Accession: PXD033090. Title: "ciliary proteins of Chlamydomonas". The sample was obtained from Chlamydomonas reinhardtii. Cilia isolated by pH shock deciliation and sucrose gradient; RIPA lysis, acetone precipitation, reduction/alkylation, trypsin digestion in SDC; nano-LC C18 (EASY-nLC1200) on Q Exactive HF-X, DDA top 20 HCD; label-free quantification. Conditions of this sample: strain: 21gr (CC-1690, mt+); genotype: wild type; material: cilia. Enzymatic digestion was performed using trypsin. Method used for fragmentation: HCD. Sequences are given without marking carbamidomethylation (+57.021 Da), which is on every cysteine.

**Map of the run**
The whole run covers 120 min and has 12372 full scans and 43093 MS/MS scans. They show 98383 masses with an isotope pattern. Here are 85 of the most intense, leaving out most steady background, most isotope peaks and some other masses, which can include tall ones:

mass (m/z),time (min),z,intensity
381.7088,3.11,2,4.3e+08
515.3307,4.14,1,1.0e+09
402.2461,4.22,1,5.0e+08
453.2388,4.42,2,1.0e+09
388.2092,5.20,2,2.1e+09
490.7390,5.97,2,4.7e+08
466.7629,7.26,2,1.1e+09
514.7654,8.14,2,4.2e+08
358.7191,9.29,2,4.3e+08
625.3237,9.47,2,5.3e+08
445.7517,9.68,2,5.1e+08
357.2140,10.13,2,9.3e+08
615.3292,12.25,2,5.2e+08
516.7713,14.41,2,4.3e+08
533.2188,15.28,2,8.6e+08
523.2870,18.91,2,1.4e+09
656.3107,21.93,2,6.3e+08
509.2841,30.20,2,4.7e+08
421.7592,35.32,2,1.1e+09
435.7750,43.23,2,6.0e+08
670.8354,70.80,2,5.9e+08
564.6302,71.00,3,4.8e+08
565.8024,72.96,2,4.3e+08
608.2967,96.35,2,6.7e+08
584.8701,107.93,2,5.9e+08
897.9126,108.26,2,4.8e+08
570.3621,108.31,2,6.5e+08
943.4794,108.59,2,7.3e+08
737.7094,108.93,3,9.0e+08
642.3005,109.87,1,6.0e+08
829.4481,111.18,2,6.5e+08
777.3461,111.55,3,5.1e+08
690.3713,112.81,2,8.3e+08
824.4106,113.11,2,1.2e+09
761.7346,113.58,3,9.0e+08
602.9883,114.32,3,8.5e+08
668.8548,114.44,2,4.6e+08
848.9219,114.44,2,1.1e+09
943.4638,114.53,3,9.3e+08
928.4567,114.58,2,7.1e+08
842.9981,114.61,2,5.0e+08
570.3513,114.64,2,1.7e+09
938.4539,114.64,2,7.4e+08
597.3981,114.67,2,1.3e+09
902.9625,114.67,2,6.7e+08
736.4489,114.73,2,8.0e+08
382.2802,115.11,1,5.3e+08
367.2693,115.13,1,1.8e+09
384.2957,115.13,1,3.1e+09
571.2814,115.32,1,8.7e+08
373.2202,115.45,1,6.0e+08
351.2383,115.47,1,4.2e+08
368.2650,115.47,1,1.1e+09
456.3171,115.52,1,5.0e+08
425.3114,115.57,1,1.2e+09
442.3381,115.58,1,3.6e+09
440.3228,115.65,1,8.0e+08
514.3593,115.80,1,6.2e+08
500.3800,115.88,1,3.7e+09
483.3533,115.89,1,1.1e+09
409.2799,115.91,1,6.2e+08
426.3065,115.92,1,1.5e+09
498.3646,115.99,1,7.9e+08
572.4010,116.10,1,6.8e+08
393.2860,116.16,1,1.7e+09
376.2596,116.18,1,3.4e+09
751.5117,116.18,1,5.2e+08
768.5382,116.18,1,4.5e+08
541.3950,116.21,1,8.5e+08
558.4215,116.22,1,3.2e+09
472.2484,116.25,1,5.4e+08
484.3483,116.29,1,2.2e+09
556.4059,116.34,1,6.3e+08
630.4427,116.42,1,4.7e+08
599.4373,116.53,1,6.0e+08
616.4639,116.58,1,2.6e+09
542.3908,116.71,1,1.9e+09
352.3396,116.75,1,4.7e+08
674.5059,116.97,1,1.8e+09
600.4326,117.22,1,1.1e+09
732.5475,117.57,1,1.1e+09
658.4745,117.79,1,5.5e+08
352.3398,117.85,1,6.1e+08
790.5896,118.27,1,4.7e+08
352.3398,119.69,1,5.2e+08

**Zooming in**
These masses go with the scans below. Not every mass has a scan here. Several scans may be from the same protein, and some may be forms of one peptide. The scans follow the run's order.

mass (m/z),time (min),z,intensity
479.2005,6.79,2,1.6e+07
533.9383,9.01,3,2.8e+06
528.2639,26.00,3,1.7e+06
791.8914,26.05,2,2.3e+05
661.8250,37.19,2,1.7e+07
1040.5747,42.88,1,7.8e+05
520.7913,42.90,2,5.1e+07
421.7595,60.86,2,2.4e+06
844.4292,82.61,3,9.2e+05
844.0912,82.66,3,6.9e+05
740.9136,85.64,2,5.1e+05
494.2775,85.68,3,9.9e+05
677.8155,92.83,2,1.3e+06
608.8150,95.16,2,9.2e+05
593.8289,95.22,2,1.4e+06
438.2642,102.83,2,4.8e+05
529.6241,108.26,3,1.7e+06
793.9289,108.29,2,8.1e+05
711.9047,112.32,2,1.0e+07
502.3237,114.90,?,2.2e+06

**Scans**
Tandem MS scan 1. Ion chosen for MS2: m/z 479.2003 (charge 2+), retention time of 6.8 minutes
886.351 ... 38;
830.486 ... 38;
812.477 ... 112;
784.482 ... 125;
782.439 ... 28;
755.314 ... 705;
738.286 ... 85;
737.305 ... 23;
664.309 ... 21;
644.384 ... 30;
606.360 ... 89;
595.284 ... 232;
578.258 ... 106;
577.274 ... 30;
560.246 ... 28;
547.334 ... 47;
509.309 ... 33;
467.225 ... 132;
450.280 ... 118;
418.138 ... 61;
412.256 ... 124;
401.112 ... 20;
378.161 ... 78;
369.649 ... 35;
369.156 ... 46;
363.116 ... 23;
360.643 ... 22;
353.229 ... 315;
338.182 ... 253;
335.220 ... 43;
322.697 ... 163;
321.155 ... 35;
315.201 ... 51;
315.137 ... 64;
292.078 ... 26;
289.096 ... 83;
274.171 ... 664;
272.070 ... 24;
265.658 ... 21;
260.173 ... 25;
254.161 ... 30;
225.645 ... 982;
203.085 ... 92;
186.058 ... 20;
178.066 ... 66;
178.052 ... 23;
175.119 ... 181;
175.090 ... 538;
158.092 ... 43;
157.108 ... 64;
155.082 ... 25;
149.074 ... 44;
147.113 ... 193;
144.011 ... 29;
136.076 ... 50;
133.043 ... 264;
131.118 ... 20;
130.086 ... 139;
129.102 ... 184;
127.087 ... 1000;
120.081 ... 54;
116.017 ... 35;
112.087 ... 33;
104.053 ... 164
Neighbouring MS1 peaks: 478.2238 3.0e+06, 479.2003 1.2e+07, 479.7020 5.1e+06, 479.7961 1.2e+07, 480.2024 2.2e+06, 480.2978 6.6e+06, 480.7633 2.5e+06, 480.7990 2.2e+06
What each peak is: 175.12 -> y1, 338.18 -> y2, 467.23 -> y3, 595.28 -> y4, 755.31 -> y5, 378.16 -> y5^2, 886.35 -> y6, 203.09 -> b2, 363.12 -> b3, 157.11 -> y1-18, 158.09 -> y1-17, 321.16 -> y2-17, 577.27 -> y4-18, 578.26 -> y4-17, 737.31 -> y5-18, 738.29 -> y5-17, 369.16 -> y5-18^2, 369.65 -> y5-17^2, 175.09 -> a2, 418.14 -> int CQE, 104.05 -> imm. M, 112.09 -> imm. R-17, 133.04 -> imm. C(cam), 136.08 -> imm. Y
Rank 1: AMCQEYR (0.99)

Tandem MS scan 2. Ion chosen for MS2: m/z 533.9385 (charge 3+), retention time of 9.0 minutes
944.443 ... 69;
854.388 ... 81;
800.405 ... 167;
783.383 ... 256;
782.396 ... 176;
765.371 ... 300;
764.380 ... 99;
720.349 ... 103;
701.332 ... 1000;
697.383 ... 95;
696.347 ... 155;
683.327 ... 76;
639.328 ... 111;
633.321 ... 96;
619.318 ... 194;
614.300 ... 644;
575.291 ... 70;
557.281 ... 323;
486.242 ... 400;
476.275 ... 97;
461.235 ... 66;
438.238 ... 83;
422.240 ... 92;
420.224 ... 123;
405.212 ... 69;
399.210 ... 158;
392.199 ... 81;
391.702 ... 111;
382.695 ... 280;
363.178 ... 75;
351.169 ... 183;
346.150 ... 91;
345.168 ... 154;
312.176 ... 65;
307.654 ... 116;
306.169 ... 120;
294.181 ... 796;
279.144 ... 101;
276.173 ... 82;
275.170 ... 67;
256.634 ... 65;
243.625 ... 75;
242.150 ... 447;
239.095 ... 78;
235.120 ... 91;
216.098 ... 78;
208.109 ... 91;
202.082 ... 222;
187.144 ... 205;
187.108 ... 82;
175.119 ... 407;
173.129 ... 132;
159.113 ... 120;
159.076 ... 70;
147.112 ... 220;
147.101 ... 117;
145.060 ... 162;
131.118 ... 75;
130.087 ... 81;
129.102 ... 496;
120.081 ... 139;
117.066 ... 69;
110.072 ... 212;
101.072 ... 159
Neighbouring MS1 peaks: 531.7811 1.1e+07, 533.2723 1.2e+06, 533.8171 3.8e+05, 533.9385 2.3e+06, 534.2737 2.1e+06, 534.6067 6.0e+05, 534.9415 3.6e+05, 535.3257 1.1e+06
What each peak is: 175.12 -> y1, 312.18 -> y2, 399.21 -> y3, 486.24 -> y4, 243.63 -> y4^2, 614.30 -> y6, 307.65 -> y6^2, 701.33 -> y7, 351.17 -> y7^2, 619.32 -> y13^2, 363.18 -> b3, 557.28 -> b5, 279.14 -> b5^2, 800.41 -> b8, 683.33 -> y7-18, 208.11 -> b2-18, 345.17 -> b3-18, 346.15 -> b3-17, 639.33 -> b6-17, 696.35 -> b7-17, 782.40 -> b8-18, 783.38 -> b8-17, 391.70 -> b8-18^2, 101.07 -> a1, 117.07 -> int GS-28, 145.06 -> int GS, 159.08 -> int AS, 159.11 -> int SV-28, 187.11 -> int SV, 216.10 -> int SGA, 235.12 -> int PH, 294.18 -> int PPV, 438.24 -> int PPVGS, 110.07 -> imm. H
Rank 1: QPHPPVGSVSGASSHR (0.99)

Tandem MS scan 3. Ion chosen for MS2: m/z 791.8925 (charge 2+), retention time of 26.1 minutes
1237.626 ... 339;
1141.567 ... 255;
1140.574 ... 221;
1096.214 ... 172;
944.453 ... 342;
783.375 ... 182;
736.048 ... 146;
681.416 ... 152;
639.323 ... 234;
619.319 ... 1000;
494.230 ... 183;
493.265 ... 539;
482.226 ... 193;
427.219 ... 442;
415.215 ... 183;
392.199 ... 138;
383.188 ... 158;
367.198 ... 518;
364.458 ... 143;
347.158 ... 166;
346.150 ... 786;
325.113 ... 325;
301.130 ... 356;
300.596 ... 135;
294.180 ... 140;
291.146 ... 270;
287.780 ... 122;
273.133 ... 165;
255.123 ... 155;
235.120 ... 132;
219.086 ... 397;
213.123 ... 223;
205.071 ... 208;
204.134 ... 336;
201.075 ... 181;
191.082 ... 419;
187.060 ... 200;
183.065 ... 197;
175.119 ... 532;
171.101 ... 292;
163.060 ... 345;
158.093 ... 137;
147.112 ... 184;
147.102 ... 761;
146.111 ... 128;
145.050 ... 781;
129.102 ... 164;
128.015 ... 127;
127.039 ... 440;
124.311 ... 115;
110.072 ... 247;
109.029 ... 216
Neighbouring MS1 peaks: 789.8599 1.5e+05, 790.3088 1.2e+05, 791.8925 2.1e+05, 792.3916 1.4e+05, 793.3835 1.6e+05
Relative to scan 2, the neutral mass is about 17.02 Da lighter. Shared peaks include that scan's y1 and y13^2. Shifted by that mass: scan 2's b3 to 346.15, b8 to 783.38.
What each peak is: 175.12 -> y1, 944.45 -> y10, 1140.57 -> y12, 1237.63 -> y13, 619.32 -> y13^2, 346.15 -> b3, 639.32 -> b6, 783.38 -> b8, 158.09 -> y1-17, 191.08 -> b2-18, 383.19 -> b8-18^2, 294.18 -> int PPV, 110.07 -> imm. H
Rank 1: [Gln->pyro-Glu]-QPHPPVGSVSGASSHR (0.90)

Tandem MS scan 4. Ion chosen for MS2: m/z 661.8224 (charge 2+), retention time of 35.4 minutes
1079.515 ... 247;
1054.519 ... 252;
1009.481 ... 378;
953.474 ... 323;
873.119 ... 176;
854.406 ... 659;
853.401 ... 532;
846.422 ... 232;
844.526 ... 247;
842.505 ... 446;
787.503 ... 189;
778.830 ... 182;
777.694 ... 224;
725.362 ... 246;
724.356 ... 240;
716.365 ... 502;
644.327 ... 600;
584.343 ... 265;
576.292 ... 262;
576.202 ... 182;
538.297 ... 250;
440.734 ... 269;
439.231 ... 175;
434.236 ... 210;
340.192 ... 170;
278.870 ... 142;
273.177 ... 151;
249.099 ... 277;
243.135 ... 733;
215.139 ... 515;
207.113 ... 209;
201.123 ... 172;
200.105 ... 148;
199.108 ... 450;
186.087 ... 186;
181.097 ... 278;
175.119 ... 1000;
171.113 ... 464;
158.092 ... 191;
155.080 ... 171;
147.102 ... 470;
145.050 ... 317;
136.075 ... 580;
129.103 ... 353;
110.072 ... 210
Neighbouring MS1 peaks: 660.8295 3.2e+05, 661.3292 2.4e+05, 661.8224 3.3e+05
What each peak is: -
Rank 1: unidentified

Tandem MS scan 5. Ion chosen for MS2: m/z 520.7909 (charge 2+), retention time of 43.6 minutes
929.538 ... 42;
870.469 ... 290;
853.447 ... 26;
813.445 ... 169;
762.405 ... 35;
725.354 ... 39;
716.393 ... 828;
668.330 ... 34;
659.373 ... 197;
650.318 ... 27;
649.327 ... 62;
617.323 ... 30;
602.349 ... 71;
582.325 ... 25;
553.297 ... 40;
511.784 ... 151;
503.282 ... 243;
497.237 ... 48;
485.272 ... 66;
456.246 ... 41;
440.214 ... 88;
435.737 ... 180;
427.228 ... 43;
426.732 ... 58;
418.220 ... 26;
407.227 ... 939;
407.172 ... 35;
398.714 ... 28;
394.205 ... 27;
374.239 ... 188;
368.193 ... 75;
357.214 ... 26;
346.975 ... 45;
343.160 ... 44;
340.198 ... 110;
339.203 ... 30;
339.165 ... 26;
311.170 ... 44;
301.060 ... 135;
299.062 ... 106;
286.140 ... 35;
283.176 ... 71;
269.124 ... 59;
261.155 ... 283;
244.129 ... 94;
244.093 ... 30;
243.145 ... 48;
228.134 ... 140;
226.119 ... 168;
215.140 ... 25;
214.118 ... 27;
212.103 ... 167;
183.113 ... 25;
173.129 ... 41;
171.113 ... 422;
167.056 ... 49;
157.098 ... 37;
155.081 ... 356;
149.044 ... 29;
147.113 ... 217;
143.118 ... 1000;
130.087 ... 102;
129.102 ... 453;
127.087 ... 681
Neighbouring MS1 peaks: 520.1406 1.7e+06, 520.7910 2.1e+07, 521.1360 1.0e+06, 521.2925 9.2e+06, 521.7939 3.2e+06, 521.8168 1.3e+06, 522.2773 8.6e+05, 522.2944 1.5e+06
What each peak is: 147.11 -> y1, 261.16 -> y2, 374.24 -> y3, 503.28 -> y4, 602.35 -> y5, 659.37 -> y6, 716.39 -> y7, 813.45 -> y8, 407.23 -> y8^2, 870.47 -> y9, 435.74 -> y9^2, 171.11 -> b2, 228.13 -> b3, 129.10 -> y1-18, 130.09 -> y1-17, 243.15 -> y2-18, 244.13 -> y2-17, 357.21 -> y3-17, 485.27 -> y4-18, 398.71 -> y8-17^2, 853.45 -> y9-17, 426.73 -> y9-18^2, 427.23 -> y9-17^2, 649.33 -> b8-18, 143.12 -> a2, 511.78 -> precursor-18^2, 127.09 -> int GP-28, 155.08 -> int GP, 157.10 -> int GV, 212.10 -> int GPG, 214.12 -> int GGV, 269.12 -> int GPGG, 286.14 -> int GVE, 311.17 -> int PGGV, 343.16 -> int GGVE, 440.21 -> int PGGVE, 456.25 -> int VELN, 553.30 -> int PGGVEL
Rank 1: GLGPGGVELNK (0.99)

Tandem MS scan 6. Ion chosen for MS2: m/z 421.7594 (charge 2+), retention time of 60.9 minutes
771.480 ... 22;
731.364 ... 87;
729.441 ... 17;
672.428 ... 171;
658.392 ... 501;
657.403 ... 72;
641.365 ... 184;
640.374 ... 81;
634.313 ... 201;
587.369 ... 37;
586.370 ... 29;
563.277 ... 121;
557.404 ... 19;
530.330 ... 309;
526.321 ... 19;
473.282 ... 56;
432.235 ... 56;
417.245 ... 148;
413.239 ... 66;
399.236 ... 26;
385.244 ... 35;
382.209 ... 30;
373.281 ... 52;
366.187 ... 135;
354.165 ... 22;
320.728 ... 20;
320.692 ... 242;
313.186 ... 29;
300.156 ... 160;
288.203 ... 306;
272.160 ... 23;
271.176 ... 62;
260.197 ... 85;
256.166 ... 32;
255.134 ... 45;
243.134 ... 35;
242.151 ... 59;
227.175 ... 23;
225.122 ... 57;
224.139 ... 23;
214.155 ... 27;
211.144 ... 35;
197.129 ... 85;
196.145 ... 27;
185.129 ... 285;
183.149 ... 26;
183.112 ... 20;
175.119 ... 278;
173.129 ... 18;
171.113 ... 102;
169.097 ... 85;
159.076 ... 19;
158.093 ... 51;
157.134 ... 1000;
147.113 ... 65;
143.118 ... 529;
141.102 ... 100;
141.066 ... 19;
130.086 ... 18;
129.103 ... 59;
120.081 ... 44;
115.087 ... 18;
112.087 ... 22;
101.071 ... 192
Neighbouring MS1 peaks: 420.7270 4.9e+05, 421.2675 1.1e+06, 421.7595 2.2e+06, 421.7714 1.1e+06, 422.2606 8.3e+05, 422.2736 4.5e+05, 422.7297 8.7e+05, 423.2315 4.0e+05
What each peak is: 175.12 -> y1, 288.20 -> y2, 417.25 -> y3, 530.33 -> y4, 658.39 -> y5, 771.48 -> y6, 185.13 -> b2, 313.19 -> b3, 158.09 -> y1-17, 271.18 -> y2-17, 399.24 -> y3-18, 640.37 -> y5-18, 641.37 -> y5-17, 320.69 -> y5-18^2, 157.13 -> a2, 214.16 -> int LQ-28, 225.12 -> int LE-18, 242.15 -> int LQ, 243.13 -> int LE, 101.07 -> imm. Q, 112.09 -> imm. R-17
Rank 1: ALQLELR (0.99)
Further peaks fit a co-eluting peptide: ALALANLR, charge 2, m/z 421.27; its peaks: 256.17 -> b3, 473.28 -> y4, 586.37 -> y5, 657.40 -> y6

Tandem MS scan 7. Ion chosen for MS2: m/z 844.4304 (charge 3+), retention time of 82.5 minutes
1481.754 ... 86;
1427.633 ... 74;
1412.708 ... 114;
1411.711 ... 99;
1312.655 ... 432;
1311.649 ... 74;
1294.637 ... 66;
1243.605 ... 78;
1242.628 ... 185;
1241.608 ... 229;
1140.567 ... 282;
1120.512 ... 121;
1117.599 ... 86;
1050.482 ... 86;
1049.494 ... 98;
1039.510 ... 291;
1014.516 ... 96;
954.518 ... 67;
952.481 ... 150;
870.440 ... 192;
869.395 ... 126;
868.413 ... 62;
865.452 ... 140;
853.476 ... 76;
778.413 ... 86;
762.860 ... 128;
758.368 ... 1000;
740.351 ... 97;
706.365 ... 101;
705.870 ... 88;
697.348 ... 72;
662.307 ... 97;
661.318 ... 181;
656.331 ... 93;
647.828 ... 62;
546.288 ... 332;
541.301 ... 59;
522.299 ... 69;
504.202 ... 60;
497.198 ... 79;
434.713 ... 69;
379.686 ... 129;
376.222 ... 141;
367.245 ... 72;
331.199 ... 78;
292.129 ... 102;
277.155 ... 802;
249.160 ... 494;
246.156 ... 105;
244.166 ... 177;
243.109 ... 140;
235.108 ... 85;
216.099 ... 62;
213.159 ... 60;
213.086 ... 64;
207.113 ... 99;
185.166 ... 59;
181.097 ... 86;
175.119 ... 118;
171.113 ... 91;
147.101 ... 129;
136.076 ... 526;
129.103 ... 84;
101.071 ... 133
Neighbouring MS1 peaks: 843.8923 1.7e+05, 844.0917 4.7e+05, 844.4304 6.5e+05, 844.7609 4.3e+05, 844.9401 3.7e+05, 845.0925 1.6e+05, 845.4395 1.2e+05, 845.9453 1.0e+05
What each peak is: 244.17 -> y2, 331.20 -> y3, 546.29 -> y6, 661.32 -> y7, 758.37 -> y8, 379.69 -> y8^2, 1049.49 -> y10, 1120.51 -> y11, 504.20 -> b5, 870.44 -> b8, 1311.65 -> b13, 656.33 -> b13^2, 705.87 -> b14^2, 1481.75 -> b15, 129.10 -> y1-18, 740.35 -> y8-18, 868.41 -> y9-18, 869.40 -> y9-17, 434.71 -> y9-18^2, 1294.64 -> b13-17, 647.83 -> b13-17^2, 697.35 -> b14-17^2, 216.10 -> int GGT, 367.25 -> int PLR, 541.30 -> int PGSSLV, 101.07 -> imm. Q, 136.08 -> imm. Y, 1312.66 -> b13 iso1
Rank 1: SSNQSPLRPGSSLVAYQPN[Deamidated]GGTSPK at M+1 (0.90)

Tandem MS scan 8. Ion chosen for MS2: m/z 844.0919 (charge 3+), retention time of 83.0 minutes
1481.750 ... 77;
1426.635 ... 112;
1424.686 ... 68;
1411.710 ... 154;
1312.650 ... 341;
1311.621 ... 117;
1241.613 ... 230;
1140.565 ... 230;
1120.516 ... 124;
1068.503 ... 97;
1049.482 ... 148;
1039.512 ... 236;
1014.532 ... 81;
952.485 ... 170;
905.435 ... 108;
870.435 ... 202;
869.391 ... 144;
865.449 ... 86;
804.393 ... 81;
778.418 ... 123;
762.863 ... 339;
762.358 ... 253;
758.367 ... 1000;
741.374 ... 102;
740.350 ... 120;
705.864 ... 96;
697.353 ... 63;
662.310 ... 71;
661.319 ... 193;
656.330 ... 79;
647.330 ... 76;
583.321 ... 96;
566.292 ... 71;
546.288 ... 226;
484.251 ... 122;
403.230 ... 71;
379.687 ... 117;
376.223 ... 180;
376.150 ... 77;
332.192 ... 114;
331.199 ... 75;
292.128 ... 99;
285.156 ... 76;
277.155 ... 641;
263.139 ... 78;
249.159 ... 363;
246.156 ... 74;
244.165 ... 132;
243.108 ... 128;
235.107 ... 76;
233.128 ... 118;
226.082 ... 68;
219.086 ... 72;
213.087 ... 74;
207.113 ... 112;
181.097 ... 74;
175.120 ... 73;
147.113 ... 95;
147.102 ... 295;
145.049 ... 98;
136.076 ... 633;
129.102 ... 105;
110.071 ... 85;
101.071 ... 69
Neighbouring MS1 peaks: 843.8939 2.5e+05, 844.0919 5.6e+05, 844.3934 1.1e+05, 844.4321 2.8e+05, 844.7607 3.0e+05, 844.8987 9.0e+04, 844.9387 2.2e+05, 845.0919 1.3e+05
What each peak is: 147.11 -> y1, 244.17 -> y2, 331.20 -> y3, 546.29 -> y6, 661.32 -> y7, 758.37 -> y8, 379.69 -> y8^2, 1049.48 -> y10, 1120.52 -> y11, 870.44 -> b8, 484.25 -> b9^2, 656.33 -> b13^2, 705.86 -> b14^2, 1481.75 -> b15, 129.10 -> y1-18, 740.35 -> y8-18, 869.39 -> y9-17, 647.33 -> b13-18^2, 697.35 -> b14-17^2, 101.07 -> imm. Q, 136.08 -> imm. Y
Rank 1: SSNQSPLRPGSSLVAYQPN[Deamidated]GGTSPK (0.90)

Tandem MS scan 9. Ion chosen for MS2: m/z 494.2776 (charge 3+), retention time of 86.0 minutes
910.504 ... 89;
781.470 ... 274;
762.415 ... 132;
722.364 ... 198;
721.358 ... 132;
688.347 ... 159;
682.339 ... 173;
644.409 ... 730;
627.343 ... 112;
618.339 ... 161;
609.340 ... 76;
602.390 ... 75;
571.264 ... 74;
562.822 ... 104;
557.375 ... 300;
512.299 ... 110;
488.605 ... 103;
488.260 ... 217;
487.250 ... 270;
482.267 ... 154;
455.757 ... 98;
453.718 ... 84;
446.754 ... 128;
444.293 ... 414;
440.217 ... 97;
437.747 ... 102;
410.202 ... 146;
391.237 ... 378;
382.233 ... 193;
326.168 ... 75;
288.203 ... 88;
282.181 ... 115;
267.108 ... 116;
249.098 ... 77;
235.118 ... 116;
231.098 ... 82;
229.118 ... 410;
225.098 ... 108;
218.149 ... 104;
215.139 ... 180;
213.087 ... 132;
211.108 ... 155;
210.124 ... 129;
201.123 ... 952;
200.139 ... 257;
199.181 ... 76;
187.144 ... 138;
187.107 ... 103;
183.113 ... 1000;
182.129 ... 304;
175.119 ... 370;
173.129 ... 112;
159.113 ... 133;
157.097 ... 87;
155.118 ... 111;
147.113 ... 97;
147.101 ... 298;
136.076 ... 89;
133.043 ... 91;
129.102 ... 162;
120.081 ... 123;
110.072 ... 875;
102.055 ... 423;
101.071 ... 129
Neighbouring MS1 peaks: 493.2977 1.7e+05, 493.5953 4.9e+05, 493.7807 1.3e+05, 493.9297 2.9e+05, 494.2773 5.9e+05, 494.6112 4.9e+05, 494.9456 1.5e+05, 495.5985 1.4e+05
What each peak is: 175.12 -> y1, 288.20 -> y2, 444.29 -> y4, 557.38 -> y5, 644.41 -> y6, 781.47 -> y7, 391.24 -> y7^2, 910.50 -> y8, 455.76 -> y8^2, 512.30 -> y9^2, 562.82 -> y10^2, 627.34 -> y11^2, 382.23 -> y7-18^2, 446.75 -> y8-18^2, 618.34 -> y11-18^2, 210.12 -> b2-18, 211.11 -> b2-17, 440.22 -> b4-18, 682.34 -> b6-18, 410.20 -> b7-18^2, 453.72 -> b8-18^2, 101.07 -> a1, 200.14 -> a2, 488.61 -> precursor-17^3, 129.10 -> int GV-28, 157.10 -> int GV, 173.13 -> int SL-28, 183.11 -> int SL-18, 187.14 -> int TL-28, 201.12 -> int SL, 213.09 -> int ET-18, 215.14 -> int TL, 225.10 -> int HS, 229.12 -> int VE, 231.10 -> int ET, 249.10 -> int EH-18, 267.11 -> int EH, 102.06 -> imm. E, 110.07 -> imm. H
Rank 1: QVETLEHSLGVLR (0.99)

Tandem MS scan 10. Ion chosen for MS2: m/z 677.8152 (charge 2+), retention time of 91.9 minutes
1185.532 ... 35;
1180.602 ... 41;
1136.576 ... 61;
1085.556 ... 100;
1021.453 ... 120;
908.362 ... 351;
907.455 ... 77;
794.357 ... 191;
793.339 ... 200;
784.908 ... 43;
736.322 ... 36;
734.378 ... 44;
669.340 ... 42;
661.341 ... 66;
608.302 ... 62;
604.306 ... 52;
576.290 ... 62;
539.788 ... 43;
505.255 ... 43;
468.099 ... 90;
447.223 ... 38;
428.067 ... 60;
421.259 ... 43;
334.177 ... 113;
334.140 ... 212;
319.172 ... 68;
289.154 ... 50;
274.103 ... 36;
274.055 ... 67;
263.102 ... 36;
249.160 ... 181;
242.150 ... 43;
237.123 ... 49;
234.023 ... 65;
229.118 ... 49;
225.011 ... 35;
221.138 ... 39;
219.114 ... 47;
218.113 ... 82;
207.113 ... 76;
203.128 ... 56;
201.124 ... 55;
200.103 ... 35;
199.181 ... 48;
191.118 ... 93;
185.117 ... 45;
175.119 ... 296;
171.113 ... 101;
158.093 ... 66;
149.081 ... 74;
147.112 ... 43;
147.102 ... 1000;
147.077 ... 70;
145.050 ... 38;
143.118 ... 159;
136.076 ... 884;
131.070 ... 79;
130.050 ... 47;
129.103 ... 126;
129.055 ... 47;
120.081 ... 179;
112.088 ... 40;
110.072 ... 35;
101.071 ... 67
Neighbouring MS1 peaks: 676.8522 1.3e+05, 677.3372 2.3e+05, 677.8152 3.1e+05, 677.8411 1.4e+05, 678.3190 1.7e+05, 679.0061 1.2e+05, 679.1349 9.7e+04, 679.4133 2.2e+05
What each peak is: 175.12 -> y1, 319.17 -> y3, 505.26 -> y4, 576.29 -> y5, 736.32 -> y6, 793.34 -> y7, 908.36 -> y8, 1021.45 -> y9, 171.11 -> b2, 334.18 -> b3, 158.09 -> y1-17, 143.12 -> a2, 112.09 -> imm. R-17, 136.08 -> imm. Y
Rank 1: GLYLDGCAWSGR (0.99)

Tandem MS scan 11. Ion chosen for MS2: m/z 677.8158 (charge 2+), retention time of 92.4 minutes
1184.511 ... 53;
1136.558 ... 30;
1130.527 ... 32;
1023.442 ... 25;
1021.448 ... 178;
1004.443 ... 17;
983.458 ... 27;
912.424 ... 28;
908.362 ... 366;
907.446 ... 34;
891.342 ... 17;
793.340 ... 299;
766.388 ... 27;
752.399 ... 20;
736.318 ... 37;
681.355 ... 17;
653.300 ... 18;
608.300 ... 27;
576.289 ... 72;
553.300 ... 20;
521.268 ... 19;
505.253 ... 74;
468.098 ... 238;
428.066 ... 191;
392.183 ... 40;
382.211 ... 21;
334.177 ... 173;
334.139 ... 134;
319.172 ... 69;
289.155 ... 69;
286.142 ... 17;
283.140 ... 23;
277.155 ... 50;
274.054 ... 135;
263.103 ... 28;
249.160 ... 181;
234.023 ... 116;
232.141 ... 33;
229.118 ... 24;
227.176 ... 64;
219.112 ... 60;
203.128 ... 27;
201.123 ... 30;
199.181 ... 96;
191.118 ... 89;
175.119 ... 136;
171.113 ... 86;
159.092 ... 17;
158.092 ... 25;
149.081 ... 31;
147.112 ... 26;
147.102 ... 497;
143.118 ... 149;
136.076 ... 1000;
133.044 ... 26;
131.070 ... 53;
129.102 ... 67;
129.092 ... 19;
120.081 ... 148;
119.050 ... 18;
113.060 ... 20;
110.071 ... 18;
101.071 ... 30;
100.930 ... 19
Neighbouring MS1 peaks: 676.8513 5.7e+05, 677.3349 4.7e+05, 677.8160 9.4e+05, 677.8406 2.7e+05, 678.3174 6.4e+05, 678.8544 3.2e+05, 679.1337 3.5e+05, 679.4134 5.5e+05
Same precursor as scan 10. Recurring here: scan 10's y1, y3, y4, y5, y6, y7, y8 and y9.
What each peak is: 175.12 -> y1, 232.14 -> y2, 319.17 -> y3, 505.25 -> y4, 576.29 -> y5, 736.32 -> y6, 793.34 -> y7, 908.36 -> y8, 1021.45 -> y9, 1184.51 -> y10, 171.11 -> b2, 334.18 -> b3, 158.09 -> y1-17, 891.34 -> y8-17, 143.12 -> a2, 201.12 -> int LD-28, 229.12 -> int LD, 249.16 -> int LY-28, 277.16 -> int LY, 286.14 -> int LDG, 392.18 -> int YLD, 133.04 -> imm. C(cam), 136.08 -> imm. Y, 159.09 -> imm. W
Rank 1: GLYLDGCAWSGR (0.99)

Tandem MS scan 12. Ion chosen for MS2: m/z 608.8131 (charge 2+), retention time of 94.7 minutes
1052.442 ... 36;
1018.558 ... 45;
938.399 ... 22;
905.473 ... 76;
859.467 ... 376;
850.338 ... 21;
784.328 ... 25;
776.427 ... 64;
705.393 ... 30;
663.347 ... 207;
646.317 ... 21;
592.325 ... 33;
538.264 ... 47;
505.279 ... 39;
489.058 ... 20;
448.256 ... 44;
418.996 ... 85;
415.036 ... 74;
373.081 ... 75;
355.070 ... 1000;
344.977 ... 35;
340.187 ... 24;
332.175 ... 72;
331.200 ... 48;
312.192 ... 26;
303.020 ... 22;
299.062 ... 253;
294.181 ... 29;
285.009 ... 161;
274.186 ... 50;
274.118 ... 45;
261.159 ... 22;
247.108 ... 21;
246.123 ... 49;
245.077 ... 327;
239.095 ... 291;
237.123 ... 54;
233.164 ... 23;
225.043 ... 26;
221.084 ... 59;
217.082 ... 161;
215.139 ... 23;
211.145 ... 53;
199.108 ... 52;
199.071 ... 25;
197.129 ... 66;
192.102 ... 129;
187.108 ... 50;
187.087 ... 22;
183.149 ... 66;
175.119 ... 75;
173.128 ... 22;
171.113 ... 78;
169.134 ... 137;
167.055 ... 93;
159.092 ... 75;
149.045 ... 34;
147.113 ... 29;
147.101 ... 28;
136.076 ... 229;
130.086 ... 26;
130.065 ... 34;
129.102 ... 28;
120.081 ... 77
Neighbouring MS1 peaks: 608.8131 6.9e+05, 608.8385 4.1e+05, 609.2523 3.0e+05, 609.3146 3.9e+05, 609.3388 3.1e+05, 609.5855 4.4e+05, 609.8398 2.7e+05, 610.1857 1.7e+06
What each peak is: 175.12 -> y1, 274.19 -> y2, 663.35 -> y5, 332.18 -> y5^2, 859.47 -> y7, 245.08 -> b2, 646.32 -> y5-17, 217.08 -> a2, 294.18 -> int PVP, 340.19 -> int EIP, 136.08 -> imm. Y
Rank 1: DEIPVPYEVR (0.98)

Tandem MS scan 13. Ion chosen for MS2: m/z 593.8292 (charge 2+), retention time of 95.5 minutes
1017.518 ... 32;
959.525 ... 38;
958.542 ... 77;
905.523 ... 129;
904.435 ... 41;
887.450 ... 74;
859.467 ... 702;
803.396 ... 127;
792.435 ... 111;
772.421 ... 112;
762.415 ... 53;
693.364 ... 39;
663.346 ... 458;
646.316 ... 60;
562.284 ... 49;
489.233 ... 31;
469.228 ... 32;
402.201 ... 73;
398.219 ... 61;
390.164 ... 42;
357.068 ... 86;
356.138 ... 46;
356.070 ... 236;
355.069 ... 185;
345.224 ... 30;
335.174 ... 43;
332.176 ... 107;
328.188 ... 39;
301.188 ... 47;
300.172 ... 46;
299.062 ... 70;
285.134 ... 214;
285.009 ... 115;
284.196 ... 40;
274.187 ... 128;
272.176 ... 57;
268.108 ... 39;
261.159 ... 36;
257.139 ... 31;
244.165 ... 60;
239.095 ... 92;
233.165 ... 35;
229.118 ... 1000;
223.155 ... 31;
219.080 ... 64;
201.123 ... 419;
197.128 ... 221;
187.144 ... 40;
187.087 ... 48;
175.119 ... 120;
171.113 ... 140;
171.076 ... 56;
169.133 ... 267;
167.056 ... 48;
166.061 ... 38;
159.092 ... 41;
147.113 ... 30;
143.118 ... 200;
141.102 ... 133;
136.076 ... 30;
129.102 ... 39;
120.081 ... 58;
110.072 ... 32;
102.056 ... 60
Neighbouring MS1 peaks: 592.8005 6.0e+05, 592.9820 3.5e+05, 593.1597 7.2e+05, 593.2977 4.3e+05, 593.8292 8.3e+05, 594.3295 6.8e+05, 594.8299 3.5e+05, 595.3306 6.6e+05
What each peak is: 175.12 -> y1, 274.19 -> y2, 663.35 -> y5, 332.18 -> y5^2, 762.42 -> y6, 859.47 -> y7, 958.54 -> y8, 229.12 -> b2, 328.19 -> b3, 646.32 -> y5-17, 201.12 -> a2, 169.13 -> int VP-28, 197.13 -> int VP, 390.16 -> int PYE, 489.23 -> int VPYE, 102.06 -> imm. E, 136.08 -> imm. Y
Rank 1: VEVPVPYEVR (0.99)

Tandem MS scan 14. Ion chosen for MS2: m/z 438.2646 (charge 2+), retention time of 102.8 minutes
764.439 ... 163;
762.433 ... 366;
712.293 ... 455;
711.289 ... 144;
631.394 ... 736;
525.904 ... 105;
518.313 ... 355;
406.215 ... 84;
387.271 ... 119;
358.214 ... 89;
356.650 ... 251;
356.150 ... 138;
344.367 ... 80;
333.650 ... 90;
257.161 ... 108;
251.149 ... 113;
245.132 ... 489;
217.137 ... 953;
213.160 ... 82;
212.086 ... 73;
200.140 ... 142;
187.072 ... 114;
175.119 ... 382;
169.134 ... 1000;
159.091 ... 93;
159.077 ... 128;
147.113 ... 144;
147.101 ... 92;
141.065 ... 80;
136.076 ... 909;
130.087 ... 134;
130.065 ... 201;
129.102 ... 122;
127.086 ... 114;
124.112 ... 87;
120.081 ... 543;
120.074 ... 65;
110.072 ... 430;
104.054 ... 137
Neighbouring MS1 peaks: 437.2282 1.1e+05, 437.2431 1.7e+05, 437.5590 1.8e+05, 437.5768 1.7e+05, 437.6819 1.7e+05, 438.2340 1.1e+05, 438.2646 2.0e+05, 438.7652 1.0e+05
What each peak is: 175.12 -> y1, 387.27 -> y3, 518.31 -> y4, 631.39 -> y5, 762.43 -> y6, 245.13 -> b2, 358.21 -> b3, 257.16 -> y2-17, 251.15 -> y4-17^2, 217.14 -> a2, 104.05 -> imm. M
Rank 1: IMLMIVR (0.99)

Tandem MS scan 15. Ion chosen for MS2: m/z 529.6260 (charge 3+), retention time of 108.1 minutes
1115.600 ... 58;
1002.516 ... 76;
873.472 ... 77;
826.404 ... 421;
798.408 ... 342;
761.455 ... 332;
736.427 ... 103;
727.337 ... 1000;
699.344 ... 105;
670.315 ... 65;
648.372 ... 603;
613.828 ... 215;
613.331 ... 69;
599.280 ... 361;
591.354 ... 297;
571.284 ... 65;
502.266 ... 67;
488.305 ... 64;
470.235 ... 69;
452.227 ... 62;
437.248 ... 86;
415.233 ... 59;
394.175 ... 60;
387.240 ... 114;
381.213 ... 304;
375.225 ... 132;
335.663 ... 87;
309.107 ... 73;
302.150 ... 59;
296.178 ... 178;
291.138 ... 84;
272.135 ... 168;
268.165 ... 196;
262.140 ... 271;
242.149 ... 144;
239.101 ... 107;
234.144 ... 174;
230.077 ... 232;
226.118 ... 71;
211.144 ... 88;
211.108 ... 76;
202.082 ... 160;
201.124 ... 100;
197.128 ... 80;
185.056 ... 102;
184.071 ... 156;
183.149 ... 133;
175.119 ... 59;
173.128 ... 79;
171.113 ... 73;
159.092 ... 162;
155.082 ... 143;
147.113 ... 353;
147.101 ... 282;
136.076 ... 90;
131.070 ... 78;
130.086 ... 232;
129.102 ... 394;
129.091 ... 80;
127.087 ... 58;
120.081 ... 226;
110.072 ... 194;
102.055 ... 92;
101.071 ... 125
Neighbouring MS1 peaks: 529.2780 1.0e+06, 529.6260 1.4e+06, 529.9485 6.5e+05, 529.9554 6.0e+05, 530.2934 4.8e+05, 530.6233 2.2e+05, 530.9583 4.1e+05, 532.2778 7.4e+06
What each peak is: 147.11 -> y1, 234.14 -> y2, 381.21 -> y3, 591.35 -> y5, 296.18 -> y5^2, 648.37 -> y6, 761.46 -> y7, 272.14 -> b2, 470.24 -> b4, 599.28 -> b5, 670.32 -> b6, 335.66 -> b6^2, 727.34 -> b7, 826.40 -> b8, 129.10 -> y1-18, 130.09 -> y1-17, 452.23 -> b4-18, 291.14 -> b5-18^2, 571.28 -> a5, 699.34 -> a7, 798.41 -> a8, 127.09 -> int GP-28, 155.08 -> int GP, 171.11 -> int LG, 183.15 -> int PL-28, 211.14 -> int PL, 268.17 -> int LGP, 415.23 -> int GPLF, 102.06 -> imm. E, 120.08 -> imm. F
Rank 1: RDPTEAGVLGPLFSK (0.99)

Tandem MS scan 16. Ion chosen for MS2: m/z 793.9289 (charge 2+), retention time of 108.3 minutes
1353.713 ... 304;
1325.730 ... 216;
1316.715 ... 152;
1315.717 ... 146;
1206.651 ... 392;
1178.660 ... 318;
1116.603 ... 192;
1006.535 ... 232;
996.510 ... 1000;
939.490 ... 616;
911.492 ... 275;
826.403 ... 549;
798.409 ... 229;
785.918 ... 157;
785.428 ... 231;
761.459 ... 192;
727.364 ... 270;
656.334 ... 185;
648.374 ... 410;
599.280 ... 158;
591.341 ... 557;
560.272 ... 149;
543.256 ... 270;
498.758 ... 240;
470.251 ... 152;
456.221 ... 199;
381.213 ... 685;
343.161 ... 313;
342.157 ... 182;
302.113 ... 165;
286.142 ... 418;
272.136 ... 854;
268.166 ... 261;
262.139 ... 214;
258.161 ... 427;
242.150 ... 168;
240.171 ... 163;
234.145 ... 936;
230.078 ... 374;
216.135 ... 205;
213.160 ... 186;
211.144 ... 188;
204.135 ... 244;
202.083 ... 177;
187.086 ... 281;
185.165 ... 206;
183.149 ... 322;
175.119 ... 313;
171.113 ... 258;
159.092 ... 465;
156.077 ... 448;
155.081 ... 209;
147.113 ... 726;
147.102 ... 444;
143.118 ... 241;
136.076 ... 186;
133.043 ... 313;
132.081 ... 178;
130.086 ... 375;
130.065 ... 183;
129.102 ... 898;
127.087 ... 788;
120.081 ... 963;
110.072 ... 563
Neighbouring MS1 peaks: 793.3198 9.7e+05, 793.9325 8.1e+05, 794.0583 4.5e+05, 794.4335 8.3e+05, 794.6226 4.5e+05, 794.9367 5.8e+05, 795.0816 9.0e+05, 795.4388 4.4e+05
Same neutral mass as scan 15, in a different charge state and at about the same time. Shared peaks include that scan's b2, b5, b8, y1, y2, y3, y6 and y7.
What each peak is: 147.11 -> y1, 234.15 -> y2, 381.21 -> y3, 648.37 -> y6, 761.46 -> y7, 1315.72 -> y13, 272.14 -> b2, 599.28 -> b5, 826.40 -> b8, 939.49 -> b9, 470.25 -> b9^2, 996.51 -> b10, 498.76 -> b10^2, 1206.65 -> b12, 1353.71 -> b13, 129.10 -> y1-18, 130.09 -> y1-17, 216.14 -> y2-18, 798.41 -> a8, 911.49 -> a9, 1178.66 -> a12, 1325.73 -> a13, 785.43 -> precursor-17^2, 127.09 -> int GP-28, 143.12 -> int LG-28, 155.08 -> int GP, 171.11 -> int LG, 183.15 -> int PL-28, 185.17 -> int VL-28, 211.14 -> int PL, 213.16 -> int VL, 268.17 -> int LGP, 120.08 -> imm. F, 1316.72 -> y13 iso1
Rank 1: RDPTEAGVLGPLFSK (0.99)

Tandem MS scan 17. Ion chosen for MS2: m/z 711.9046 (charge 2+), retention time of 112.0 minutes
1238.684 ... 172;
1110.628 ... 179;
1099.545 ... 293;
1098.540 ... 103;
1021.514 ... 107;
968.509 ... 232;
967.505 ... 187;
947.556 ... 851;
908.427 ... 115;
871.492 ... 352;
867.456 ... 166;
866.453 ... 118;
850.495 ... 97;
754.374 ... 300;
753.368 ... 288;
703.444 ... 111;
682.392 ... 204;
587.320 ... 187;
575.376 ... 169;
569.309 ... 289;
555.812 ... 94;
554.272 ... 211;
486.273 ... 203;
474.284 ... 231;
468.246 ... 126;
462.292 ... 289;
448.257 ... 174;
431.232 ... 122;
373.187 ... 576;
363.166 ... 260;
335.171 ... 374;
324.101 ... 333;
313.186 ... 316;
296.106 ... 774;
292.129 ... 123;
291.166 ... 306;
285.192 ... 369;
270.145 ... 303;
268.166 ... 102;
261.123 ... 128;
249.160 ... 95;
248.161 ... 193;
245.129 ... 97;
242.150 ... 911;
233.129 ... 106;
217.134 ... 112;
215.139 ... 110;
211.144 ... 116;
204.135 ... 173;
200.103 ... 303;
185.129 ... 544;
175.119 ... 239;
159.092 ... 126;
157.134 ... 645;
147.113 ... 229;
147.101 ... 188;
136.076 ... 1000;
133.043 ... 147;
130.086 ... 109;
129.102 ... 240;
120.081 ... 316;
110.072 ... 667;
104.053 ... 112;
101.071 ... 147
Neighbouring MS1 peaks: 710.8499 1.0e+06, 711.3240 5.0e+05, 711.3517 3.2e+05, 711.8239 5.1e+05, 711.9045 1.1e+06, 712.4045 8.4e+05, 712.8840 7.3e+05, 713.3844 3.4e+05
What each peak is: 147.11 -> y1, 248.16 -> y2, 462.29 -> y4, 575.38 -> y5, 850.50 -> y7, 947.56 -> y8, 474.28 -> y8^2, 1110.63 -> y9, 555.81 -> y9^2, 1238.68 -> y11, 185.13 -> b2, 242.15 -> b3, 313.19 -> b4, 129.10 -> y1-18, 130.09 -> y1-17, 157.13 -> a2, 285.19 -> a4, 200.10 -> int AGA, 292.13 -> int GAY, 363.17 -> int AGAY, 373.19 -> int PFQ, 486.27 -> int PFQI, 587.32 -> int PFQIT, 101.07 -> imm. Q, 120.08 -> imm. F, 136.08 -> imm. Y
Rank 1: IAGAYPFQITITK (0.99)

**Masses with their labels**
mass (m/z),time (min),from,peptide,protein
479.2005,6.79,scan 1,AMCQEYR,Uncharacterized protein (A0A2K3CRI8)
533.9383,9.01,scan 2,QPHPPVGSVSGASSHR,Lebercilin domain-containing protein (A0A2K3CXC7)
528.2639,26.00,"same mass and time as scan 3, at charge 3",[Gln->pyro-Glu]-QPHPPVGSVSGASSHR,Lebercilin domain-containing protein (A0A2K3CXC7)
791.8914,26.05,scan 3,[Gln->pyro-Glu]-QPHPPVGSVSGASSHR,Lebercilin domain-containing protein (A0A2K3CXC7)
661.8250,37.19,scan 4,unlabelled,-
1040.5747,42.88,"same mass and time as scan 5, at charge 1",GLGPGGVELNK,Uncharacterized protein (A0A2K3CRI8)
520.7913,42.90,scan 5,GLGPGGVELNK,Uncharacterized protein (A0A2K3CRI8)
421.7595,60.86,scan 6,ALQLELR,Lebercilin domain-containing protein (A0A2K3CXC7)
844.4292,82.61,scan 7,SSNQSPLRPGSSLVAYQPN[Deamidated]GGTSPK at M+1,Lebercilin domain-containing protein (A0A2K3CXC7)
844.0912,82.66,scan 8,SSNQSPLRPGSSLVAYQPN[Deamidated]GGTSPK,Lebercilin domain-containing protein (A0A2K3CXC7)
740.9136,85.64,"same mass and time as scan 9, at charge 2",QVETLEHSLGVLR,Lebercilin domain-containing protein (A0A2K3CXC7)
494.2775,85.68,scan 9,QVETLEHSLGVLR,Lebercilin domain-containing protein (A0A2K3CXC7)
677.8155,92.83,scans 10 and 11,GLYLDGCAWSGR,AAA+ ATPase domain-containing protein (A0A2K3D8D3)
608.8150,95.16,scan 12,DEIPVPYEVR,Lebercilin domain-containing protein (A0A2K3CXC7)
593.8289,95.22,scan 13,VEVPVPYEVR,Lebercilin domain-containing protein (A0A2K3CXC7)
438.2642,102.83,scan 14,IMLMIVR,Lebercilin domain-containing protein (A0A2K3CXC7)
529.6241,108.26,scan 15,RDPTEAGVLGPLFSK,AAA+ ATPase domain-containing protein (A0A2K3D8D3)
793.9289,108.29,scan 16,RDPTEAGVLGPLFSK,AAA+ ATPase domain-containing protein (A0A2K3D8D3)
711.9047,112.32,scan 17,IAGAYPFQITITK,AAA+ ATPase domain-containing protein (A0A2K3D8D3)
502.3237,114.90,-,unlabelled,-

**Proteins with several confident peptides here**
- Scans 1 and 5: 2 peptides of Uncharacterized protein (CHLRE_17g738000v5, A0A2K3CRI8). These scans cover residues 125-131 and 137-147 of its 201 residues.
- Scans 2, 3, 6, 7, 8, 9, 12, 13 and 14: 7 peptides of Lebercilin domain-containing protein (CHLRE_14g612750v5, A0A2K3CXC7). These scans cover residues 9-33, 201-213, 257-263, 314-340 and 555-570 of its 589 residues.
- Scans 10, 11, 15, 16 and 17: 3 peptides of AAA+ ATPase domain-containing protein (CHLRE_11g476050v5, A0A2K3D8D3). These scans cover residues 761-775, 1329-1341 and 2912-2923 of its 3000 residues.